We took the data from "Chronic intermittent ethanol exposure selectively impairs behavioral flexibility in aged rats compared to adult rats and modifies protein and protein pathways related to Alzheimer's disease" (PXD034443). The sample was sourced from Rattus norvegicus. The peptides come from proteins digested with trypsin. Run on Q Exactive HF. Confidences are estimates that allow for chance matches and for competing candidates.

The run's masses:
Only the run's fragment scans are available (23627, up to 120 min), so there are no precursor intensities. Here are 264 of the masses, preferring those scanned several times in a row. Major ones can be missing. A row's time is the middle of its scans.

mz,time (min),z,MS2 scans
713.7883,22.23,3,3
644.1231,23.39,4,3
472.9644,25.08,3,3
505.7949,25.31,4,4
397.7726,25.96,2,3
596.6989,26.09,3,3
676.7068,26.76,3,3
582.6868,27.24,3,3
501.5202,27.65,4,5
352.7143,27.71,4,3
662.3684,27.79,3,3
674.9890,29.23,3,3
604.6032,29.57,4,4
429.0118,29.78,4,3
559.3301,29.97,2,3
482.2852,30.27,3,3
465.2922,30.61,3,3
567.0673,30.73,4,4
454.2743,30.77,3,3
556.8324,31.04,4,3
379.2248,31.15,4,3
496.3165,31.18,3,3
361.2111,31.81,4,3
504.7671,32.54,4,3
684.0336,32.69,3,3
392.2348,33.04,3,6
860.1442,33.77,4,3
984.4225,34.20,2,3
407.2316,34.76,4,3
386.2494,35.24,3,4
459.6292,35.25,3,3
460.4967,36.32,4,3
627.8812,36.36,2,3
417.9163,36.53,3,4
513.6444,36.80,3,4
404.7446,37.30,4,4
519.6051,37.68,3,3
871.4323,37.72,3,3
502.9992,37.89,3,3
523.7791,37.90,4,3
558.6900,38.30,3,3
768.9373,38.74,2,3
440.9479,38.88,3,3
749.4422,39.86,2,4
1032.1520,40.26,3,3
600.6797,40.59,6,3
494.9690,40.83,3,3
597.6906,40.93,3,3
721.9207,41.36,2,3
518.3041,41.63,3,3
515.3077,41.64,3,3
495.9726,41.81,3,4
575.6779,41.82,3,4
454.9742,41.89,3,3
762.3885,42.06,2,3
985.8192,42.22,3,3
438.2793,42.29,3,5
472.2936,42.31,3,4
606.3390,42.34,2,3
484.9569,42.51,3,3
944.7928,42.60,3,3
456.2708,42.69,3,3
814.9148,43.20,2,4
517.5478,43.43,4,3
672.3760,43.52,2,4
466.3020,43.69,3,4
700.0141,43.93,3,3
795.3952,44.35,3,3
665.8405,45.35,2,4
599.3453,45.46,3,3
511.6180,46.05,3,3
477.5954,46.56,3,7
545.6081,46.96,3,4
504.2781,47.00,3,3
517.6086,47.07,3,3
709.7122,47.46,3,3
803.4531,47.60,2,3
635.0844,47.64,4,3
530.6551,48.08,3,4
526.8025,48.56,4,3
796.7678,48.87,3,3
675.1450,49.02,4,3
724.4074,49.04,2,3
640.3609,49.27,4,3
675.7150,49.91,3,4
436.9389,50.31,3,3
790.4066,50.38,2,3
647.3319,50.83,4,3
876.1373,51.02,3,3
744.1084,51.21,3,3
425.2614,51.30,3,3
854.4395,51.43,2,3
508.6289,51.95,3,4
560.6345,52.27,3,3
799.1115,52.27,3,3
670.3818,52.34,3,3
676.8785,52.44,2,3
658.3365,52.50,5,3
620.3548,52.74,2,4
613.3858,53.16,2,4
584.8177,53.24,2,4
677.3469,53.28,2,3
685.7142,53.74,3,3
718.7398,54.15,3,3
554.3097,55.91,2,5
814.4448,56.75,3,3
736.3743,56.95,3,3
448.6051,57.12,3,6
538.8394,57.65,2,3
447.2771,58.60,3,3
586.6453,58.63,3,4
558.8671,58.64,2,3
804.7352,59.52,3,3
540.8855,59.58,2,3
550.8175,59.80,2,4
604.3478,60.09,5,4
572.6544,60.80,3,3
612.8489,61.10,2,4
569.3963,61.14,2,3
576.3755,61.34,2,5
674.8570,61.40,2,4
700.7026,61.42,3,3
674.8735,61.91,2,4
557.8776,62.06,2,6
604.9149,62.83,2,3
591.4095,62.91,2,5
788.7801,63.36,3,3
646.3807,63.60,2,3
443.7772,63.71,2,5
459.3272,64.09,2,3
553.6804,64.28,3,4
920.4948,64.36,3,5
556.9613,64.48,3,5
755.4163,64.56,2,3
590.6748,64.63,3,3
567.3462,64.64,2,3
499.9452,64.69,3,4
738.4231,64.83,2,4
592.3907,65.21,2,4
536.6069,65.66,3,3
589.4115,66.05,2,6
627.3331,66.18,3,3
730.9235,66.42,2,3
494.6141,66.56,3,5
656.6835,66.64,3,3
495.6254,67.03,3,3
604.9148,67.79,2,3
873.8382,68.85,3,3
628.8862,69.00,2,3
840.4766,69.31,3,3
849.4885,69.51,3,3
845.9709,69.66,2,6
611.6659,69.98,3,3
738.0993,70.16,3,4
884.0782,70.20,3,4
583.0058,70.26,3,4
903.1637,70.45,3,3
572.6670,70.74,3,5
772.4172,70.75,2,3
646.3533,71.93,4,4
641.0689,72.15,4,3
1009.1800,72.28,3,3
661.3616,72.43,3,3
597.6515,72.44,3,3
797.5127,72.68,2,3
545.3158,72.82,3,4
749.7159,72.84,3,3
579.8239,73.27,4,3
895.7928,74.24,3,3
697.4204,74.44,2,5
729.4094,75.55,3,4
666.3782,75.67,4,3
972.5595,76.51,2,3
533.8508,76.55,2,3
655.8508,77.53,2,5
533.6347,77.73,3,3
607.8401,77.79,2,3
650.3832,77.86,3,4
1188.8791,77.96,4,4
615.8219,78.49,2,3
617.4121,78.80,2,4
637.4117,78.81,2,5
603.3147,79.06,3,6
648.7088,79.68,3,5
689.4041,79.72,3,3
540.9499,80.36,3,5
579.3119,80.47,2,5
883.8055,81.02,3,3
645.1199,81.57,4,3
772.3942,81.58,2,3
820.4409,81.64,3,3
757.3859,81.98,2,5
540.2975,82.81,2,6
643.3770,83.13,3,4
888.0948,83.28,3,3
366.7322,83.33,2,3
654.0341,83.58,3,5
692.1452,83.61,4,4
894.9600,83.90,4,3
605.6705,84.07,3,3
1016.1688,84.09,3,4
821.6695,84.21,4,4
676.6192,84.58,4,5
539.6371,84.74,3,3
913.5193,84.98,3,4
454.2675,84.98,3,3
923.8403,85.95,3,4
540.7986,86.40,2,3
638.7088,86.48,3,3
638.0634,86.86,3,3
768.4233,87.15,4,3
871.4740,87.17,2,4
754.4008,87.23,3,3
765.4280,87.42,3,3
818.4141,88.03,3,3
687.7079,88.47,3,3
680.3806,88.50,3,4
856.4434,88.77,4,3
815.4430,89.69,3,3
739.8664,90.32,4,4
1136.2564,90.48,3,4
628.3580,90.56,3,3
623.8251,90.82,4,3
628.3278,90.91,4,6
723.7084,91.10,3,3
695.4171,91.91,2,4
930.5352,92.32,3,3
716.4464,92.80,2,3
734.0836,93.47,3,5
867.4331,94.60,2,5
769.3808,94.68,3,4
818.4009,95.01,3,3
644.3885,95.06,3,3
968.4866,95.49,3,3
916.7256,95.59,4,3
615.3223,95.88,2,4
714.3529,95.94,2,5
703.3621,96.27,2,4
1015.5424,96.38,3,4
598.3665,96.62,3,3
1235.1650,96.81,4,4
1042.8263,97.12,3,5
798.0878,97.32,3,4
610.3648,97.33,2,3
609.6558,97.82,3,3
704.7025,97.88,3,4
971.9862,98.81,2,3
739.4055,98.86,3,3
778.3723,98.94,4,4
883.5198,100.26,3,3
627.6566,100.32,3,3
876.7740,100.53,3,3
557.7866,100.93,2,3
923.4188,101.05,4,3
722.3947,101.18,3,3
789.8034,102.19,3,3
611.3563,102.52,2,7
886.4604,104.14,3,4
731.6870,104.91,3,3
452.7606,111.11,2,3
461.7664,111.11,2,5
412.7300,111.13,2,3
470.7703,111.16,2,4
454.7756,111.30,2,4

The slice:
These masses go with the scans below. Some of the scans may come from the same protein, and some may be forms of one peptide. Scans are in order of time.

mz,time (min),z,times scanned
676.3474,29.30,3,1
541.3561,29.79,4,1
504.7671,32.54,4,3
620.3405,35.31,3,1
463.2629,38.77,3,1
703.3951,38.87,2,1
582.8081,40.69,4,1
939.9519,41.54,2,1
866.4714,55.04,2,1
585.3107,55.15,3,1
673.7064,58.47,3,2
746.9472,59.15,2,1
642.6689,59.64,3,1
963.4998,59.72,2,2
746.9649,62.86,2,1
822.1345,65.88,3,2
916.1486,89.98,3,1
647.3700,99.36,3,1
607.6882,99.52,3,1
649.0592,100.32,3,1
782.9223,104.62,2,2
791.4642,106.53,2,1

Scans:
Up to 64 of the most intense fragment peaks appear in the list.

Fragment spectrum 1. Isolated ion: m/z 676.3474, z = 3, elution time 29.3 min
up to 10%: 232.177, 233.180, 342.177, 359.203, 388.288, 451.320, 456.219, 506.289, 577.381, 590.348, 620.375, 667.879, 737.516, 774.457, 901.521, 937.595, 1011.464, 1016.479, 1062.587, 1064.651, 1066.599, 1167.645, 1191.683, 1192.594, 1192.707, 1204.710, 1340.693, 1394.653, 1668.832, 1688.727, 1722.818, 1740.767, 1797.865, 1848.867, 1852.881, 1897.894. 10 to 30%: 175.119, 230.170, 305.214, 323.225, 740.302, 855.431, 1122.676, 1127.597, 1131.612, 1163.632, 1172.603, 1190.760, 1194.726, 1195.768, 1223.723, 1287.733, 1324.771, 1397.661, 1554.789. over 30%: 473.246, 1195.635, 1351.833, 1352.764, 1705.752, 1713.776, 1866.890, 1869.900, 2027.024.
Interpreted peaks:
175.119 → y1 +R
359.203 → y3 +PS
473.246 → y4 +N
855.431 → y8
1287.733 → y9 +K(tmtpro)
740.302 → b3 +(tmtpro)-C(cam)C(cam)D
1172.603 → b4 +K(tmtpro)
1340.693 → b6 +PA
1554.789 → b8 +VD
1668.832 → b9 +N
342.177 → y3-NH3
456.219 → y4-NH3
2027.024 → p
305.214 → cleaved tag
Shortlist:
  (tmtpro)-C(cam)C(cam)DK(tmtpro)PAVDNPSR, 99%

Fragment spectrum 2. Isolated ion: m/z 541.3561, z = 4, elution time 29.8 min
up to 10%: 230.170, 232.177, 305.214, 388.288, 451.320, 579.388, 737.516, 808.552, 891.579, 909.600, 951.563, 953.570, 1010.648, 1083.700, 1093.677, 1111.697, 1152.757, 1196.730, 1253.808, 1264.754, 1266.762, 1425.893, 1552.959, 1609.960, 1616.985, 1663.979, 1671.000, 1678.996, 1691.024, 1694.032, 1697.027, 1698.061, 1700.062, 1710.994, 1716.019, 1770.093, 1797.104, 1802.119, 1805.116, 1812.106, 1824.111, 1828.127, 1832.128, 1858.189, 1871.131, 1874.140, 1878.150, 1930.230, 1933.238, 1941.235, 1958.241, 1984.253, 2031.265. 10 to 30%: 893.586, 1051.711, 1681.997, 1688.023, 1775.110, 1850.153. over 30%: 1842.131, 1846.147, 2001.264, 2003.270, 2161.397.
Interpreted peaks:
451.320 → y1 +K(tmtpro)
1051.711 → y4 +PAK(tmtpro)
1152.757 → y5 +T
1253.808 → y6 +T
1425.893 → y8 +AT
737.516 → b1 +(tmtpro)-K(tmtpro)
808.552 → b2 +A
909.600 → b3 +T
1010.648 → b4 +T
1111.697 → b5 +T
1093.677 → b5-H2O
1083.700 → a5
305.214 → cleaved tag
Shortlist:
  (tmtpro)-K(tmtpro)ATTTPAK(tmtpro)K(tmtpro), 90%

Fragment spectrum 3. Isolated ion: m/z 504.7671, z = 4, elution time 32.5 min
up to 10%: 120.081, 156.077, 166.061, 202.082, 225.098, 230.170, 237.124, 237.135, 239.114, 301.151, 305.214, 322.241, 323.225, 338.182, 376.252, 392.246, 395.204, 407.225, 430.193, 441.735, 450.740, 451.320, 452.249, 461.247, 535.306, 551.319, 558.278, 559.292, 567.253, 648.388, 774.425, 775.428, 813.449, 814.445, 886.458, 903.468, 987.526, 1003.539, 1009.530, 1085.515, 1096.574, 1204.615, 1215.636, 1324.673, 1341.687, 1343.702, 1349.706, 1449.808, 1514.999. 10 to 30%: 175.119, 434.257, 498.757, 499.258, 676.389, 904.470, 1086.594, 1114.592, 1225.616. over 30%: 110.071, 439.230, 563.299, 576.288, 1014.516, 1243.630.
Interpreted peaks:
175.119 → y1 +R
338.182 → y2 +Y
439.230 → y3 +T
576.288 → y4 +H
774.425 → y6 +VV
903.468 → y7 +E
434.257 → b1 +(tmtpro)-E
563.299 → b2 +E
676.389 → b3 +I
813.449 → b4 +H
407.225 → b4++
450.740 → b5++ +S
1014.516 → b6 +N
1341.687 → b9 +VEV
558.278 → y4-H2O
441.735 → b5-H2O++
498.757 → b6-H2O++
1324.673 → b9-NH3
535.306 → a2
648.388 → a3
202.082 → int SN
225.098 → int HS
237.135 → int VH
239.114 → int HT
301.151 → int SNV
430.193 → int SNVE
110.071 → imm. H
305.214 → cleaved tag
499.258 → b6-H2O++ iso1
Shortlist:
  (tmtpro)-EEIHSNVEVVHTYR, 99%

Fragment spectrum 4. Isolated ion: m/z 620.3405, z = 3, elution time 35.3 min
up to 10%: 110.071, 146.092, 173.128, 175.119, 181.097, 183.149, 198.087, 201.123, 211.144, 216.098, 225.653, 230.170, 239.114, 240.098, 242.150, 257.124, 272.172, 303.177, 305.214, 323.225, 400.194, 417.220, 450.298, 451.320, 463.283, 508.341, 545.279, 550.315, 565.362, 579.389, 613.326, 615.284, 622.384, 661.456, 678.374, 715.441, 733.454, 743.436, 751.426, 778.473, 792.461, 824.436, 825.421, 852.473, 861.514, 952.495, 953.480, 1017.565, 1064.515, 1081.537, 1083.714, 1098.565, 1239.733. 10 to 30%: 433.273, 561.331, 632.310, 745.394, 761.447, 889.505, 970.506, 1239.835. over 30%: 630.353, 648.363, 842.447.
Interpreted peaks:
175.119 → y1 +R
303.177 → y2 +Q
417.220 → y3 +N
545.279 → y4 +Q
632.310 → y5 +S
745.394 → y6 +L
842.447 → y7 +P
970.506 → y8 +Q
1098.565 → y9 +Q
433.273 → b1 +(tmtpro)-Q
561.331 → b2 +Q
648.363 → b3 +S
761.447 → b4 +L
889.505 → b5 +Q
1017.565 → b6 +Q
400.194 → y3-NH3
615.284 → y5-NH3
824.436 → y7-H2O
825.421 → y7-NH3
952.495 → y8-H2O
953.480 → y8-NH3
1081.537 → y9-NH3
630.353 → b3-H2O
743.436 → b4-H2O
733.454 → a4
861.514 → a5
173.128 → int SL-CO
183.149 → int PL-CO
198.087 → int QS-H2O
201.123 → int SL
211.144 → int PL
216.098 → int QS
242.150 → int LQ
257.124 → int QQ
305.214 → cleaved tag
Shortlist:
  (tmtpro)-QQSLQQPLSQNQR, 99%

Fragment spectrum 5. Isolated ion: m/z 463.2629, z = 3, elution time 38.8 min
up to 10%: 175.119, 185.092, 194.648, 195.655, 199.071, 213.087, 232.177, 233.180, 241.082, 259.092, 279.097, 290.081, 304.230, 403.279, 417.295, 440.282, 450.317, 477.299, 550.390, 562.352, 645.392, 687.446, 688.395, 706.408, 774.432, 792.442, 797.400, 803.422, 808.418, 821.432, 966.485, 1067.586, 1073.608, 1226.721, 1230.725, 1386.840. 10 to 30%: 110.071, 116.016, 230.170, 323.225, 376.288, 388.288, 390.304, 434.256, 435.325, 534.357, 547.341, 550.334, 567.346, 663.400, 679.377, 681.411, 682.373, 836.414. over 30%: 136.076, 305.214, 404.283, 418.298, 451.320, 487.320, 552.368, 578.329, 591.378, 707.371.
Interpreted peaks:
451.320 → y1 +K(tmtpro)
534.357 → y2 +T(-h2o)
591.378 → y3 +G
706.408 → y4 +D
821.432 → y5 +D
404.283 → b1 +(tmtpro)-V
567.346 → b2 +Y
682.373 → b3 +D
797.400 → b4 +D
688.395 → y4-H2O
803.422 → y5-H2O
966.485 → y6-H2O
836.414 → b5-H2O
376.288 → a1
136.076 → imm. Y
305.214 → cleaved tag
Shortlist:
  (tmtpro)-VYDDGT(-h2o)K(tmtpro), 50%

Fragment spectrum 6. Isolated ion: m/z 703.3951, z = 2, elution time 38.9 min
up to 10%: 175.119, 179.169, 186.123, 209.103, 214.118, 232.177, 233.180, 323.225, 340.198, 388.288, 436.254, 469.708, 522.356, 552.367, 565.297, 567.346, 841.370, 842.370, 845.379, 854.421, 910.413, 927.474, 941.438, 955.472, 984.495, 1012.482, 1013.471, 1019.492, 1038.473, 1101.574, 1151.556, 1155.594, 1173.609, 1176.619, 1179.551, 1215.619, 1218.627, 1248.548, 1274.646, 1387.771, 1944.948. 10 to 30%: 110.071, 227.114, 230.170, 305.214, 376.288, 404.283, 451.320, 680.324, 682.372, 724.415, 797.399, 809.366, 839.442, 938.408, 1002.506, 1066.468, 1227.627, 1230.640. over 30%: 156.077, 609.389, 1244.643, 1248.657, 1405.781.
Interpreted peaks:
451.320 → y1 +K(tmtpro)
552.367 → y2 +T
609.389 → y3 +G
724.415 → y4 +D
839.442 → y5 +D
1002.506 → y6 +Y
404.283 → b1 +(tmtpro)-V
567.346 → b2 +Y
682.372 → b3 +D
797.399 → b4 +D
854.421 → b5 +G
955.472 → b6 +T
984.495 → y6-H2O
376.288 → a1
927.474 → a6
1405.781 → p
305.214 → cleaved tag
Shortlist:
  (tmtpro)-VYDDGTK(tmtpro), 99%

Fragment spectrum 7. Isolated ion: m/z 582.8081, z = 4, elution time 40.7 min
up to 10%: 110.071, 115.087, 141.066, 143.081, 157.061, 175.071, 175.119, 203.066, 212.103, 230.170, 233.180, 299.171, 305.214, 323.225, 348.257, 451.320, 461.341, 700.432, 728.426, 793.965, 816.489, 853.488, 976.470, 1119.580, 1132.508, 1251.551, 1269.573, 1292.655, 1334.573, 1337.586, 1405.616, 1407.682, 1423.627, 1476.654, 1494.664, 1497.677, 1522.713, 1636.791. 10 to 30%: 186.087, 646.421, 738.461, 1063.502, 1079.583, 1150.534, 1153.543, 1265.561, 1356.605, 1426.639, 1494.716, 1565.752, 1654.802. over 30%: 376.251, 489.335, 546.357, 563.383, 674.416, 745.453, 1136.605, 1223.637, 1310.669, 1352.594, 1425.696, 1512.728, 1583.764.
Interpreted peaks:
175.119 → y1 +R
738.461 → y3 +MK(tmtpro)
853.488 → y4 +D
1079.583 → y6 +PE
1136.605 → y7 +G
1223.637 → y8 +S
1310.669 → y9 +S
1425.696 → y10 +D
1512.728 → y11 +S
1583.764 → y12 +A
1654.802 → y13 +A
376.251 → b1 +(tmtpro)-A
489.335 → b2 +L
546.357 → b3 +G
674.416 → b4 +Q
745.453 → b5 +A
816.489 → b6 +A
1119.580 → y7-NH3
1292.655 → y9-H2O
1407.682 → y10-H2O
1494.716 → y11-H2O
1565.752 → y12-H2O
1636.791 → y13-H2O
728.426 → b5-NH3
348.257 → a1
461.341 → a2
646.421 → a4
115.087 → int AA-CO
143.081 → int AA
157.061 → int SS-H2O
175.071 → int SS
186.087 → int GQ
203.066 → int SD
299.171 → int LGQ
305.214 → cleaved tag
Shortlist:
  (tmtpro)-ALGQAASDSSGPEDMK(tmtpro)R, 99%

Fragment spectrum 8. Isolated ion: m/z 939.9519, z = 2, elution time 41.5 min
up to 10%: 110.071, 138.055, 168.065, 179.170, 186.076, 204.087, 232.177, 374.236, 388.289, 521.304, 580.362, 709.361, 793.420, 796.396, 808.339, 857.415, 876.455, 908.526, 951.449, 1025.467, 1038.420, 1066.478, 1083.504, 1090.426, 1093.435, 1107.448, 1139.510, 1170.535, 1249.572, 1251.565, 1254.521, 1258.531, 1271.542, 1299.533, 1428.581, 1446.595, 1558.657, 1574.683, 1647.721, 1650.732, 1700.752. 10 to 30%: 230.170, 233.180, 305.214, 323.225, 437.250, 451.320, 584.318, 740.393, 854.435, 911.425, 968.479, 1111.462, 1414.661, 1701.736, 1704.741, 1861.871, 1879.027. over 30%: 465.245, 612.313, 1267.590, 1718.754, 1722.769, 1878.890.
Interpreted peaks:
451.320 → y1 +K(tmtpro)
580.362 → y2 +E
740.393 → y3 +C(cam)
854.435 → y4 +N
968.479 → y5 +N
1083.504 → y6 +D
1170.535 → y7 +S
1267.590 → y8 +P
1414.661 → y9 +F
465.245 → b1 +(tmtpro)-C(cam)
612.313 → b2 +F
709.361 → b3 +P
796.396 → b4 +S
911.425 → b5 +D
1025.467 → b6 +N
1139.510 → b7 +N
1299.533 → b8 +C(cam)
1428.581 → b9 +E
951.449 → y5-NH3
1066.478 → y6-NH3
1249.572 → y8-H2O
437.250 → a1
584.318 → a2
1271.542 → a8
1878.890 → p
305.214 → cleaved tag
Shortlist:
  (tmtpro)-C(cam)FPSDNNC(cam)EK(tmtpro), 99%

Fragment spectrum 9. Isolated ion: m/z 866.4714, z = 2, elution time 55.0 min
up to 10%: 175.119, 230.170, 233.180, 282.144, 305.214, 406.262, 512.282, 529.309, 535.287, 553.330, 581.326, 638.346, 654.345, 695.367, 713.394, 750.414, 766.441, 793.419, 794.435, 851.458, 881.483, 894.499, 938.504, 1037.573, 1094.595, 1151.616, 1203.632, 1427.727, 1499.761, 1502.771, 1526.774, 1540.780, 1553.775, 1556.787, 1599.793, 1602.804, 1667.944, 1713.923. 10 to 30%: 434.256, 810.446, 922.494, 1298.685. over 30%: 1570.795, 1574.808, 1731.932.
Interpreted peaks:
175.119 → y1 +R
529.309 → y5
713.394 → y7 +PS
810.446 → y8 +P
881.483 → y9 +A
938.504 → y10 +G
1037.573 → y11 +V
1094.595 → y12 +G
1151.616 → y13 +G
1298.685 → y14 +F
434.256 → b1 +(tmtpro)-E
581.326 → b2 +F
638.346 → b3 +G
695.367 → b4 +G
794.435 → b5 +V
851.458 → b6 +G
922.494 → b7 +A
1203.632 → b10 +PPS
512.282 → y5-NH3
793.419 → y8-NH3
406.262 → a1
553.330 → a2
766.441 → a5
894.499 → a7
1731.932 → p
282.144 → int PPS
535.287 → int PPSPGV
305.214 → cleaved tag
Shortlist:
  (tmtpro)-EFGGVGAPPSPGVTR, 99%

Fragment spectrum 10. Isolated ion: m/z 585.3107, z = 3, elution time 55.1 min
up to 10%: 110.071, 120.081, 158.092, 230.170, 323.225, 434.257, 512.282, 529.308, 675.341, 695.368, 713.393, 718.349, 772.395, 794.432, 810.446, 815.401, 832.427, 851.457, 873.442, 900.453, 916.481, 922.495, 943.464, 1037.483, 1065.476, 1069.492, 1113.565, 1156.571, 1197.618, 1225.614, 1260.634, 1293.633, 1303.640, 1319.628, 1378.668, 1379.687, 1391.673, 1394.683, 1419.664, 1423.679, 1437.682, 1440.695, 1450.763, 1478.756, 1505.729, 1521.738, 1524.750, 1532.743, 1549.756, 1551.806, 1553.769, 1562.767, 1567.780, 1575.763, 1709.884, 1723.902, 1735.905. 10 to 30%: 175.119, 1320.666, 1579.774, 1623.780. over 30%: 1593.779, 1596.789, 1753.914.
Interpreted peaks: no ion series assigned
Shortlist: unknown

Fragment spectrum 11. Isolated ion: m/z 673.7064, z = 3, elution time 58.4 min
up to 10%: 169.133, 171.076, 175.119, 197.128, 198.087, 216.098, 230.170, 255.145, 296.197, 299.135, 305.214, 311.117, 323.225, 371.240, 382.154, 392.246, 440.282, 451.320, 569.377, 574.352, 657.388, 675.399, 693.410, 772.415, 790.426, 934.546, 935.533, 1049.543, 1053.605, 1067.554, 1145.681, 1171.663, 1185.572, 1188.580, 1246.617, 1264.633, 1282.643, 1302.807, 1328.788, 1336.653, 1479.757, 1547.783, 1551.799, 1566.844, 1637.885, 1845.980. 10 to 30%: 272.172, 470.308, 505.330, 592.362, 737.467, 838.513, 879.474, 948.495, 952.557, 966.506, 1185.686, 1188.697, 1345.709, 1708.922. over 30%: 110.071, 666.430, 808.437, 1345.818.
Interpreted peaks:
175.119 → y1 +R
272.172 → y2 +P
371.240 → y3 +V
470.308 → y4 +V
569.377 → y5 +V
666.430 → y6 +P
737.467 → y7 +A
838.513 → y8 +T
952.557 → y9 +N
1053.605 → y10 +T
392.246 → b1 +(tmtpro)-S
505.330 → b2 +L
592.362 → b3 +S
693.410 → b4 +T
808.437 → b5 +D
879.474 → b6 +A
966.506 → b7 +S
1067.554 → b8 +T
1282.643 → b10 +NT
255.145 → y2-NH3
934.546 → y9-H2O
935.533 → y9-NH3
574.352 → b3-H2O
675.399 → b4-H2O
790.426 → b5-H2O
948.495 → b7-H2O
1049.543 → b8-H2O
1264.633 → b10-H2O
1336.653 → b11-NH3
169.133 → int PV-CO
197.128 → int PV
198.087 → int TN-H2O
216.098 → int TN
296.197 → int PVV
305.214 → cleaved tag
Shortlist:
  (tmtpro)-SLSTDASTNTAPVVVPR, 99%

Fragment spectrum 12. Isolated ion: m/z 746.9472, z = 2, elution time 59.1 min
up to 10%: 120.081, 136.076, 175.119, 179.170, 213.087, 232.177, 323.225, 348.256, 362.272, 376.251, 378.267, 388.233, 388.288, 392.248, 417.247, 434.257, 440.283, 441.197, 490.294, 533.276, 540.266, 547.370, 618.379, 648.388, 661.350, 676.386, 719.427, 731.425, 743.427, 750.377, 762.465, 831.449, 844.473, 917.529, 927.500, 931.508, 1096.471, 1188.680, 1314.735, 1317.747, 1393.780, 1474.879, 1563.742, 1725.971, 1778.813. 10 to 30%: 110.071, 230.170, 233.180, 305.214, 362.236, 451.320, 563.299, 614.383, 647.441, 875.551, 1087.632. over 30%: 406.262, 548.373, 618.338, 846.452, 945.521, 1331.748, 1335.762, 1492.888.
Interpreted peaks:
451.320 → y1 +K(tmtpro)
548.373 → y2 +P
647.441 → y3 +V
762.465 → y4 +D
875.551 → y5 +L
1087.632 → y7 +PD
406.262 → b1 +(tmtpro)-T
618.338 → b3 +PD
731.425 → b4 +L
846.452 → b5 +D
945.521 → b6 +V
378.267 → a1
917.529 → a6
1492.888 → p
213.087 → int PD
441.197 → int PDLD
540.266 → int PDLDV
305.214 → cleaved tag
Shortlist:
  (tmtpro)-TPDLDVPK(tmtpro), 99%

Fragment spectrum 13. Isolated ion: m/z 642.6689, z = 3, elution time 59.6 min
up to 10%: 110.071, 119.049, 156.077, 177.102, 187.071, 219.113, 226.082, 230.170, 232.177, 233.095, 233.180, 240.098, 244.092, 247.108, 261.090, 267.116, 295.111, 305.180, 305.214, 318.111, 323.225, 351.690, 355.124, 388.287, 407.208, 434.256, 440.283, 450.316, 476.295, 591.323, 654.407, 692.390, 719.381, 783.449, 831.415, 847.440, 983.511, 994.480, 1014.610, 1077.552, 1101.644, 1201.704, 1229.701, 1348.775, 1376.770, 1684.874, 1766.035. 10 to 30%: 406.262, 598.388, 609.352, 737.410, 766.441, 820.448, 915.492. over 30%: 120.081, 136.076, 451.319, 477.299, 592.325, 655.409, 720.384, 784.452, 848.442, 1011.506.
Interpreted peaks:
451.319 → y1 +K(tmtpro)
598.388 → y2 +F
655.409 → y3 +G
784.452 → y4 +E
915.492 → y5 +M
406.262 → b1 +(tmtpro)-T
477.299 → b2 +A
592.325 → b3 +D
720.384 → b4 +Q
848.442 → b5 +Q
1011.506 → b6 +Y
766.441 → y4-H2O
831.415 → b5-NH3
994.480 → b6-NH3
692.390 → a4
820.448 → a5
983.511 → a6
187.071 → int AD
233.095 → int ME-CO
244.092 → int DQ
261.090 → int ME
267.116 → int YM-CO
295.111 → int YM
318.111 → int MEG
120.081 → imm. F
136.076 → imm. Y
305.214 → cleaved tag
Shortlist:
  (tmtpro)-TADQQYMEGFK(tmtpro), 99%

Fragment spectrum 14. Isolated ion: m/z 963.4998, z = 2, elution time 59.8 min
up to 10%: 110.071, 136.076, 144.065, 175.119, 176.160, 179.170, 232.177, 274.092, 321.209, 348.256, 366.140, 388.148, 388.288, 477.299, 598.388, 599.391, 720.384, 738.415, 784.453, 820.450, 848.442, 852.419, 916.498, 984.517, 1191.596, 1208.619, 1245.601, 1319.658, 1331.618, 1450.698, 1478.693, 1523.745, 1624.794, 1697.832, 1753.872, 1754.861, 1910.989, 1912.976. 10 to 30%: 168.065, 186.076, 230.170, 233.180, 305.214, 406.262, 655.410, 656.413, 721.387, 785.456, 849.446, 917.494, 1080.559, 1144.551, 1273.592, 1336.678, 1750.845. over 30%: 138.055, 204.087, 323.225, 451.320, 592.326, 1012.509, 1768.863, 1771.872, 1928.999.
Same neutral mass as scan 13, in a different charge state and at about the same time. The peaks in common include scan 13's b2, b3, b4, b5, y1, y2, y3 and y4.
Interpreted peaks:
451.320 → y1 +K(tmtpro)
598.388 → y2 +F
655.410 → y3 +G
784.453 → y4 +E
406.262 → b1 +(tmtpro)-T
477.299 → b2 +A
592.326 → b3 +D
720.384 → b4 +Q
848.442 → b5 +Q
820.450 → a5
136.076 → imm. Y
305.214 → cleaved tag
Shortlist:
  (tmtpro)-TADQQYMEGFK(tmtpro), 90%

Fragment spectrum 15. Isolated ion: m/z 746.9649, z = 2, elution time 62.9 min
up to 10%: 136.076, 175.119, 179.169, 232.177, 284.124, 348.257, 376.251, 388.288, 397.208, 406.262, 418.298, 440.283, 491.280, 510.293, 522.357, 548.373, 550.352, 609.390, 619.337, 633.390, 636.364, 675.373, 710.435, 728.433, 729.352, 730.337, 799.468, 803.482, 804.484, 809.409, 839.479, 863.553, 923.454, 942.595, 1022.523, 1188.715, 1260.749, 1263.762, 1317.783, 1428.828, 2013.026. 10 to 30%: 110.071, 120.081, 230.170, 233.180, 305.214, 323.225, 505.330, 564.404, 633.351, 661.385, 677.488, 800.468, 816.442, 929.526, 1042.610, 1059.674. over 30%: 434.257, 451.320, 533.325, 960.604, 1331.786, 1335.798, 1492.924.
Interpreted peaks:
451.320 → y1 +K(tmtpro)
564.404 → y2 +I
677.488 → y3 +L
863.553 → y5 +GE
960.604 → y6 +P
1059.674 → y7 +V
434.257 → b1 +(tmtpro)-E
533.325 → b2 +V
816.442 → b5 +PGE
929.526 → b6 +L
1042.610 → b7 +I
942.595 → y6-H2O
406.262 → a1
505.330 → a2
1492.924 → p
284.124 → int PGE
397.208 → int PGEL
510.293 → int PGELI
305.214 → cleaved tag
Shortlist:
  (tmtpro)-EVPGELIK(tmtpro), 99%

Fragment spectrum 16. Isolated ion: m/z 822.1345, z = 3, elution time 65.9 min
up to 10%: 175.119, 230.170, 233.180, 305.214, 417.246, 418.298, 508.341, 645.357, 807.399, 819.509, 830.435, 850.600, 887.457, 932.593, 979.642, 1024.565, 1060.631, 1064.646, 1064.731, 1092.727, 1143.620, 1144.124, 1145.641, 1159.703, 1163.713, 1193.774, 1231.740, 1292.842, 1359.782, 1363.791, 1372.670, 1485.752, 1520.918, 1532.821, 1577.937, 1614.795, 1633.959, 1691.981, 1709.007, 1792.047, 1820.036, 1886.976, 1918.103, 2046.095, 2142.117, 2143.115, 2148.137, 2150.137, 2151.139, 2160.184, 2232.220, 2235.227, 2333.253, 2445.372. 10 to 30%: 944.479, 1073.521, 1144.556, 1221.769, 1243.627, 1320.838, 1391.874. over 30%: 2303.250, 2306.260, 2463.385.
Interpreted peaks:
175.119 → y1 +R
417.246 → y3 +LE
645.357 → y5 +VE
830.435 → y7 +GQ
887.457 → y8 +G
944.479 → y9 +G
1073.521 → y10 +E
1144.556 → y11 +A
1243.627 → y12 +V
1372.670 → y13 +E
1485.752 → y14 +L
1614.795 → y15 +E
418.298 → b1 +(tmtpro)-L
850.600 → b2 +K(tmtpro)
979.642 → b3 +E
1092.727 → b4 +L
1221.769 → b5 +E
1320.838 → b6 +V
1391.874 → b7 +A
1520.918 → b8 +E
1577.937 → b9 +G
1691.981 → b11 +GG
1820.036 → b12 +Q
1145.641 → b16++
1064.731 → a4
1193.774 → a5
1292.842 → a6
1792.047 → a12
305.214 → cleaved tag
Shortlist:
  (tmtpro)-LK(tmtpro)ELEVAEGGGQVELER, 99%

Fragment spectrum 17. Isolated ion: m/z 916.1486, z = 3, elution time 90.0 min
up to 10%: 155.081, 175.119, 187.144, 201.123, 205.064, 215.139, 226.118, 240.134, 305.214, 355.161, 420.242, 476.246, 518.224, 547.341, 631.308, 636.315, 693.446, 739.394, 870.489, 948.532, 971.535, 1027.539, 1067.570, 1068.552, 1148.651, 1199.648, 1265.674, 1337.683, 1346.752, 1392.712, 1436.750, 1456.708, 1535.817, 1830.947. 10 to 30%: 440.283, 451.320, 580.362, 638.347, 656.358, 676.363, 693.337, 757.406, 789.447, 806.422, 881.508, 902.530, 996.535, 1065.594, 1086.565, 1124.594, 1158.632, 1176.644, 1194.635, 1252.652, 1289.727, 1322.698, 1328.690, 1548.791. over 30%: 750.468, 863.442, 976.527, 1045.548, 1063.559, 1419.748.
Interpreted peaks:
451.320 → y1 +K(tmtpro)
580.362 → y2 +E
693.446 → y3 +L
750.468 → y4 +G
881.508 → y5 +M
996.535 → y6 +D
1067.570 → y7 +A
1124.594 → y8 +G
1252.652 → y10 +GA
1456.708 → y12 +GM(ox)
420.242 → b1 +(tmtpro)-D
636.315 → b3 +SE
693.337 → b4 +G
806.422 → b5 +L
863.442 → b6 +G
976.527 → b7 +I
1063.559 → b8 +S
1176.644 → b9 +I
1289.727 → b10 +I
1346.752 → b11 +G
1392.712 → y12-CH4SO
1045.548 → b8-H2O
1158.632 → b9-H2O
948.532 → a7
1148.651 → a9
201.123 → int IS
205.064 → int GM(ox)
305.214 → cleaved tag
Shortlist:
  (tmtpro)-DSEGLGISIIGM(ox)GAGADMGLEK(tmtpro) picked at isotope +1, 99%

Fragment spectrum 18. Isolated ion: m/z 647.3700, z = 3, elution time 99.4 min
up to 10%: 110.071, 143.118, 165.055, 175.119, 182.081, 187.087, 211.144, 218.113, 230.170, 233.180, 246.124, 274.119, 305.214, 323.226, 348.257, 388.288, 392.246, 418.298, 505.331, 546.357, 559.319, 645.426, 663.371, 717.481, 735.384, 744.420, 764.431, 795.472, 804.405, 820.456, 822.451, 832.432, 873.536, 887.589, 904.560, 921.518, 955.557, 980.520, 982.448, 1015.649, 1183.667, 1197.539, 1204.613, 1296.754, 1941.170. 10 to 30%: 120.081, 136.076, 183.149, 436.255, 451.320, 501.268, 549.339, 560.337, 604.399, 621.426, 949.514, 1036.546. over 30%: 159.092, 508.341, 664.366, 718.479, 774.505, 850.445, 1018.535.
Interpreted peaks:
451.320 → y1 +K(tmtpro)
508.341 → y2 +G
621.426 → y3 +L
718.479 → y4 +P
904.560 → y5 +W
436.255 → b1 +(tmtpro)-M
549.339 → b2 +I
664.366 → b3 +D
850.445 → b4 +W
949.514 → b5 +V
1036.546 → b6 +S
604.399 → y3-NH3
744.420 → y10-NH3++
832.432 → b4-H2O
1018.535 → b6-H2O
1204.613 → b7-H2O
822.451 → a4
921.518 → a5
183.149 → int PL-CO
211.144 → int PL
246.124 → int SW-CO
274.119 → int SW
159.092 → imm. W
305.214 → cleaved tag
Shortlist:
  (tmtpro)-MIDWVSWPLGK(tmtpro), 99%

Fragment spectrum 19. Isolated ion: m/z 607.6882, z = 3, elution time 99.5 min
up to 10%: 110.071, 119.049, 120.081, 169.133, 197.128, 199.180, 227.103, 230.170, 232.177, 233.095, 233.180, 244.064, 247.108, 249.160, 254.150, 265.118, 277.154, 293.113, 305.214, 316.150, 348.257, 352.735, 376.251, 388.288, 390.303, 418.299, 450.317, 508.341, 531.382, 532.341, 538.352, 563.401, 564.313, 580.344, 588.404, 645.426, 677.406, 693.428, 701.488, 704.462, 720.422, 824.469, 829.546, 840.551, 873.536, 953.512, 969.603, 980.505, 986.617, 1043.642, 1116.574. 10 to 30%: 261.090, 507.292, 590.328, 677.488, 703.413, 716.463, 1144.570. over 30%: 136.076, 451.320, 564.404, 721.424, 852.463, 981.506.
Interpreted peaks:
451.320 → y1 +K(tmtpro)
564.404 → y2 +I
677.488 → y3 +L
840.551 → y4 +Y
376.251 → b1 +(tmtpro)-A
507.292 → b2 +M
721.424 → b4 +TL
852.463 → b5 +M
981.506 → b6 +E
1144.570 → b7 +Y
590.328 → b3-H2O
703.413 → b4-H2O
348.257 → a1
580.344 → a3
693.428 → a4
824.469 → a5
953.512 → a6
1116.574 → a7
233.095 → int MT
249.160 → int YL-CO
261.090 → int ME
265.118 → int EY-CO
277.154 → int YL
293.113 → int EY
136.076 → imm. Y
305.214 → cleaved tag
Shortlist:
  (tmtpro)-AMTLMEYLIK(tmtpro), 99%

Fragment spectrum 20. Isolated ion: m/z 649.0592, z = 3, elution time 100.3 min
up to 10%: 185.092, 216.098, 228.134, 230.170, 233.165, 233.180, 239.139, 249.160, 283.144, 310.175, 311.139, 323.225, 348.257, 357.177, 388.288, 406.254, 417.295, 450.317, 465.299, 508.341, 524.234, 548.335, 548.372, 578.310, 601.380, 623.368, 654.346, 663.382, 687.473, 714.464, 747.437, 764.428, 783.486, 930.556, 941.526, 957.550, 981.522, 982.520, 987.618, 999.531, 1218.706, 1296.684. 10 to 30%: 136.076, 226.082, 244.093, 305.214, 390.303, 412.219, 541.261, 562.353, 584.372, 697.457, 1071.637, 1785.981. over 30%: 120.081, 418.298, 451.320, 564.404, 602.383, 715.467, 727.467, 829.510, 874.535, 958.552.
Interpreted peaks:
451.320 → y1 +K(tmtpro)
564.404 → y2 +L
727.467 → y3 +Y
874.535 → y4 +F
987.618 → y5 +L
418.298 → b1 +(tmtpro)-I
602.383 → b3 +PS
715.467 → b4 +L
829.510 → b5 +N
958.552 → b6 +E
1071.637 → b7 +L
1218.706 → b8 +F
584.372 → b3-H2O
697.457 → b4-H2O
941.526 → b6-NH3
390.303 → a1
687.473 → a4
930.556 → a6
185.092 → int PS
216.098 → int NE-CO
226.082 → int NE-H2O
228.134 → int LN
244.093 → int NE
283.144 → int FY-CO
311.139 → int FY
357.177 → int LNE
412.219 → int PSLN
541.261 → int PSLNE
654.346 → int PSLNEL
120.081 → imm. F
136.076 → imm. Y
305.214 → cleaved tag
Shortlist:
  (tmtpro)-IPSLNELFYLK(tmtpro), 99%

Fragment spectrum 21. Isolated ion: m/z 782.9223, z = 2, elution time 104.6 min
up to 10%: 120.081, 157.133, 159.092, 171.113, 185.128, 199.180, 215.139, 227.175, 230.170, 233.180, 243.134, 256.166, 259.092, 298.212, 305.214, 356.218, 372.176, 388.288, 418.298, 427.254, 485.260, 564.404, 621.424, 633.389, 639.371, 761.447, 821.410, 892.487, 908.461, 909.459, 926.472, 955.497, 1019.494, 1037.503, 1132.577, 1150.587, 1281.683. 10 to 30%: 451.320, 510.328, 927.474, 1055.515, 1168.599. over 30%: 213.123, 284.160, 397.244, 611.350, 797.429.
Interpreted peaks:
451.320 → y1 +K(tmtpro)
611.350 → y2 +C(cam)
797.429 → y3 +W
926.472 → y4 +E
1055.515 → y5 +E
1168.599 → y6 +L
1281.683 → y7 +L
213.123 → b2 +(ac)-AV
284.160 → b3 +A
397.244 → b4 +L
510.328 → b5 +L
639.371 → b6 +E
908.461 → y4-H2O
1037.503 → y5-H2O
1150.587 → y6-H2O
185.128 → a2
256.166 → a3
171.113 → int VA
199.180 → int LL-CO
215.139 → int LE-CO
227.175 → int LL
243.134 → int LE
259.092 → int EE
298.212 → int ALL
356.218 → int LLE
372.176 → int LEE
427.254 → int ALLE
485.260 → int LLEE
159.092 → imm. W
305.214 → cleaved tag
909.459 → y4-H2O iso1
927.474 → y4 iso1
Shortlist:
  (ac)-AVALLEEWC(cam)K(tmtpro), 99%

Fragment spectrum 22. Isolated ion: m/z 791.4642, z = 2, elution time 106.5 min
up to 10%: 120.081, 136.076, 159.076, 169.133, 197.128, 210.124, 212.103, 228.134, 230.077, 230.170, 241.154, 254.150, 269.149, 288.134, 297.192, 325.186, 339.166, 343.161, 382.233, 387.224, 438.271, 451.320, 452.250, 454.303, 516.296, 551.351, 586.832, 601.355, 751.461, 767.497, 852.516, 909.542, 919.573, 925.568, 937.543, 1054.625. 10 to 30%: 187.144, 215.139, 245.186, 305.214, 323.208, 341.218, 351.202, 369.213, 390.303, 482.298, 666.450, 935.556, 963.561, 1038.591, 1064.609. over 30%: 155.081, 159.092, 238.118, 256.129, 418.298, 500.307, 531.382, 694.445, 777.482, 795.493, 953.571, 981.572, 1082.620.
Interpreted peaks:
245.186 → y2 +LL
500.307 → y5 +PGT
601.355 → y6 +T
418.298 → b1 +(tmtpro)-I
531.382 → b2 +L
694.445 → b3 +Y
795.493 → b4 +T
981.572 → b5 +W
1082.620 → b6 +T
482.298 → y5-H2O
777.482 → b4-H2O
963.561 → b5-H2O
1064.609 → b6-H2O
390.303 → a1
666.450 → a3
767.497 → a4
953.571 → a5
1054.625 → a6
155.081 → int PG
159.076 → int GT
187.144 → int TL-CO
197.128 → int TL-H2O
215.139 → int TL
238.118 → int TPG-H2O
256.129 → int TPG
288.134 → int TW
369.213 → int PGTL
136.076 → imm. Y
159.092 → imm. W
305.214 → cleaved tag
Shortlist:
  (tmtpro)-ILYTWTPGTLL, 99%

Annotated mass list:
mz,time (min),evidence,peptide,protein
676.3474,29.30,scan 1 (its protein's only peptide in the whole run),(tmtpro)-C(cam)C(cam)DK(tmtpro)PAVDNPSR,Crybg3 (rests on one peptide)
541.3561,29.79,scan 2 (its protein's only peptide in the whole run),(tmtpro)-K(tmtpro)ATTTPAK(tmtpro)K(tmtpro),Ncl (rests on one peptide)
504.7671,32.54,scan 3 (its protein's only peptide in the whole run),(tmtpro)-EEIHSNVEVVHTYR,Ndrg1 (rests on one peptide)
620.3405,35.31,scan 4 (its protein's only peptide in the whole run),(tmtpro)-QQSLQQPLSQNQR,Syt7 (or a close relative) (rests on one peptide)
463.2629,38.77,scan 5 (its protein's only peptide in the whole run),(tmtpro)-VYDDGT(-h2o)K(tmtpro) (uncertain),"Pakap, if the peptide is right (rests on one peptide)"
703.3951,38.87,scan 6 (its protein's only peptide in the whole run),(tmtpro)-VYDDGTK(tmtpro),Pakap (rests on one peptide)
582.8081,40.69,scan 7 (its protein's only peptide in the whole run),(tmtpro)-ALGQAASDSSGPEDMK(tmtpro)R,Nomo1 (rests on one peptide)
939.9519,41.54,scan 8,(tmtpro)-C(cam)FPSDNNC(cam)EK(tmtpro),Wdr44
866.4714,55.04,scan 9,(tmtpro)-EFGGVGAPPSPGVTR,Synj1
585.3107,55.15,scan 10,unlabelled,-
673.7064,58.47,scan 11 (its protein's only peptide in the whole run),(tmtpro)-SLSTDASTNTAPVVVPR,Larp4b (rests on one peptide)
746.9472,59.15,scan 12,(tmtpro)-TPDLDVPK(tmtpro),Wdr44
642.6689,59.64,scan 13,(tmtpro)-TADQQYMEGFK(tmtpro),Cdc37
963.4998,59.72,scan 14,(tmtpro)-TADQQYMEGFK(tmtpro),Cdc37
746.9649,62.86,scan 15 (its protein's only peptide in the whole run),(tmtpro)-EVPGELIK(tmtpro),Dock11 (rests on one peptide)
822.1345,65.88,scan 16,(tmtpro)-LK(tmtpro)ELEVAEGGGQVELER,Cdc37
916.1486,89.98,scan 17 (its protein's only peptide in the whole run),(tmtpro)-DSEGLGISIIGM(ox)GAGADMGLEK(tmtpro) picked at isotope +1,Ppp1r9b (rests on one peptide)
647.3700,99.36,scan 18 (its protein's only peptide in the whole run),(tmtpro)-MIDWVSWPLGK(tmtpro),Usp35 (rests on one peptide)
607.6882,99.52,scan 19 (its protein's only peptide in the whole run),(tmtpro)-AMTLMEYLIK(tmtpro),Epn1 (rests on one peptide)
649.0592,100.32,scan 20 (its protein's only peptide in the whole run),(tmtpro)-IPSLNELFYLK(tmtpro),Cilia- and flagella-associated protein 410 (A6JK53) (rests on one peptide)
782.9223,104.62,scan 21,(ac)-AVALLEEWC(cam)K(tmtpro),Pnma2
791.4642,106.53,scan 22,(tmtpro)-ILYTWTPGTLL,Synj1

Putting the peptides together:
- Scans 8 and 12: 2 peptides of WD repeat-containing protein 44 (Wdr44, Q9R037). These scans cover residues 130-139 and 263-270 of its 908 residues.
- Scans 9 and 22: 2 peptides of Synaptojanin-1 (Synj1, Q62910). These scans cover residues 837-847 and 1138-1152 of its 1574 residues.
- Scans 13, 14 and 16: 2 peptides of Hsp90 co-chaperone Cdc37 (Cdc37, Q63692). These scans cover residues 68-84 and 244-254 of its 379 residues.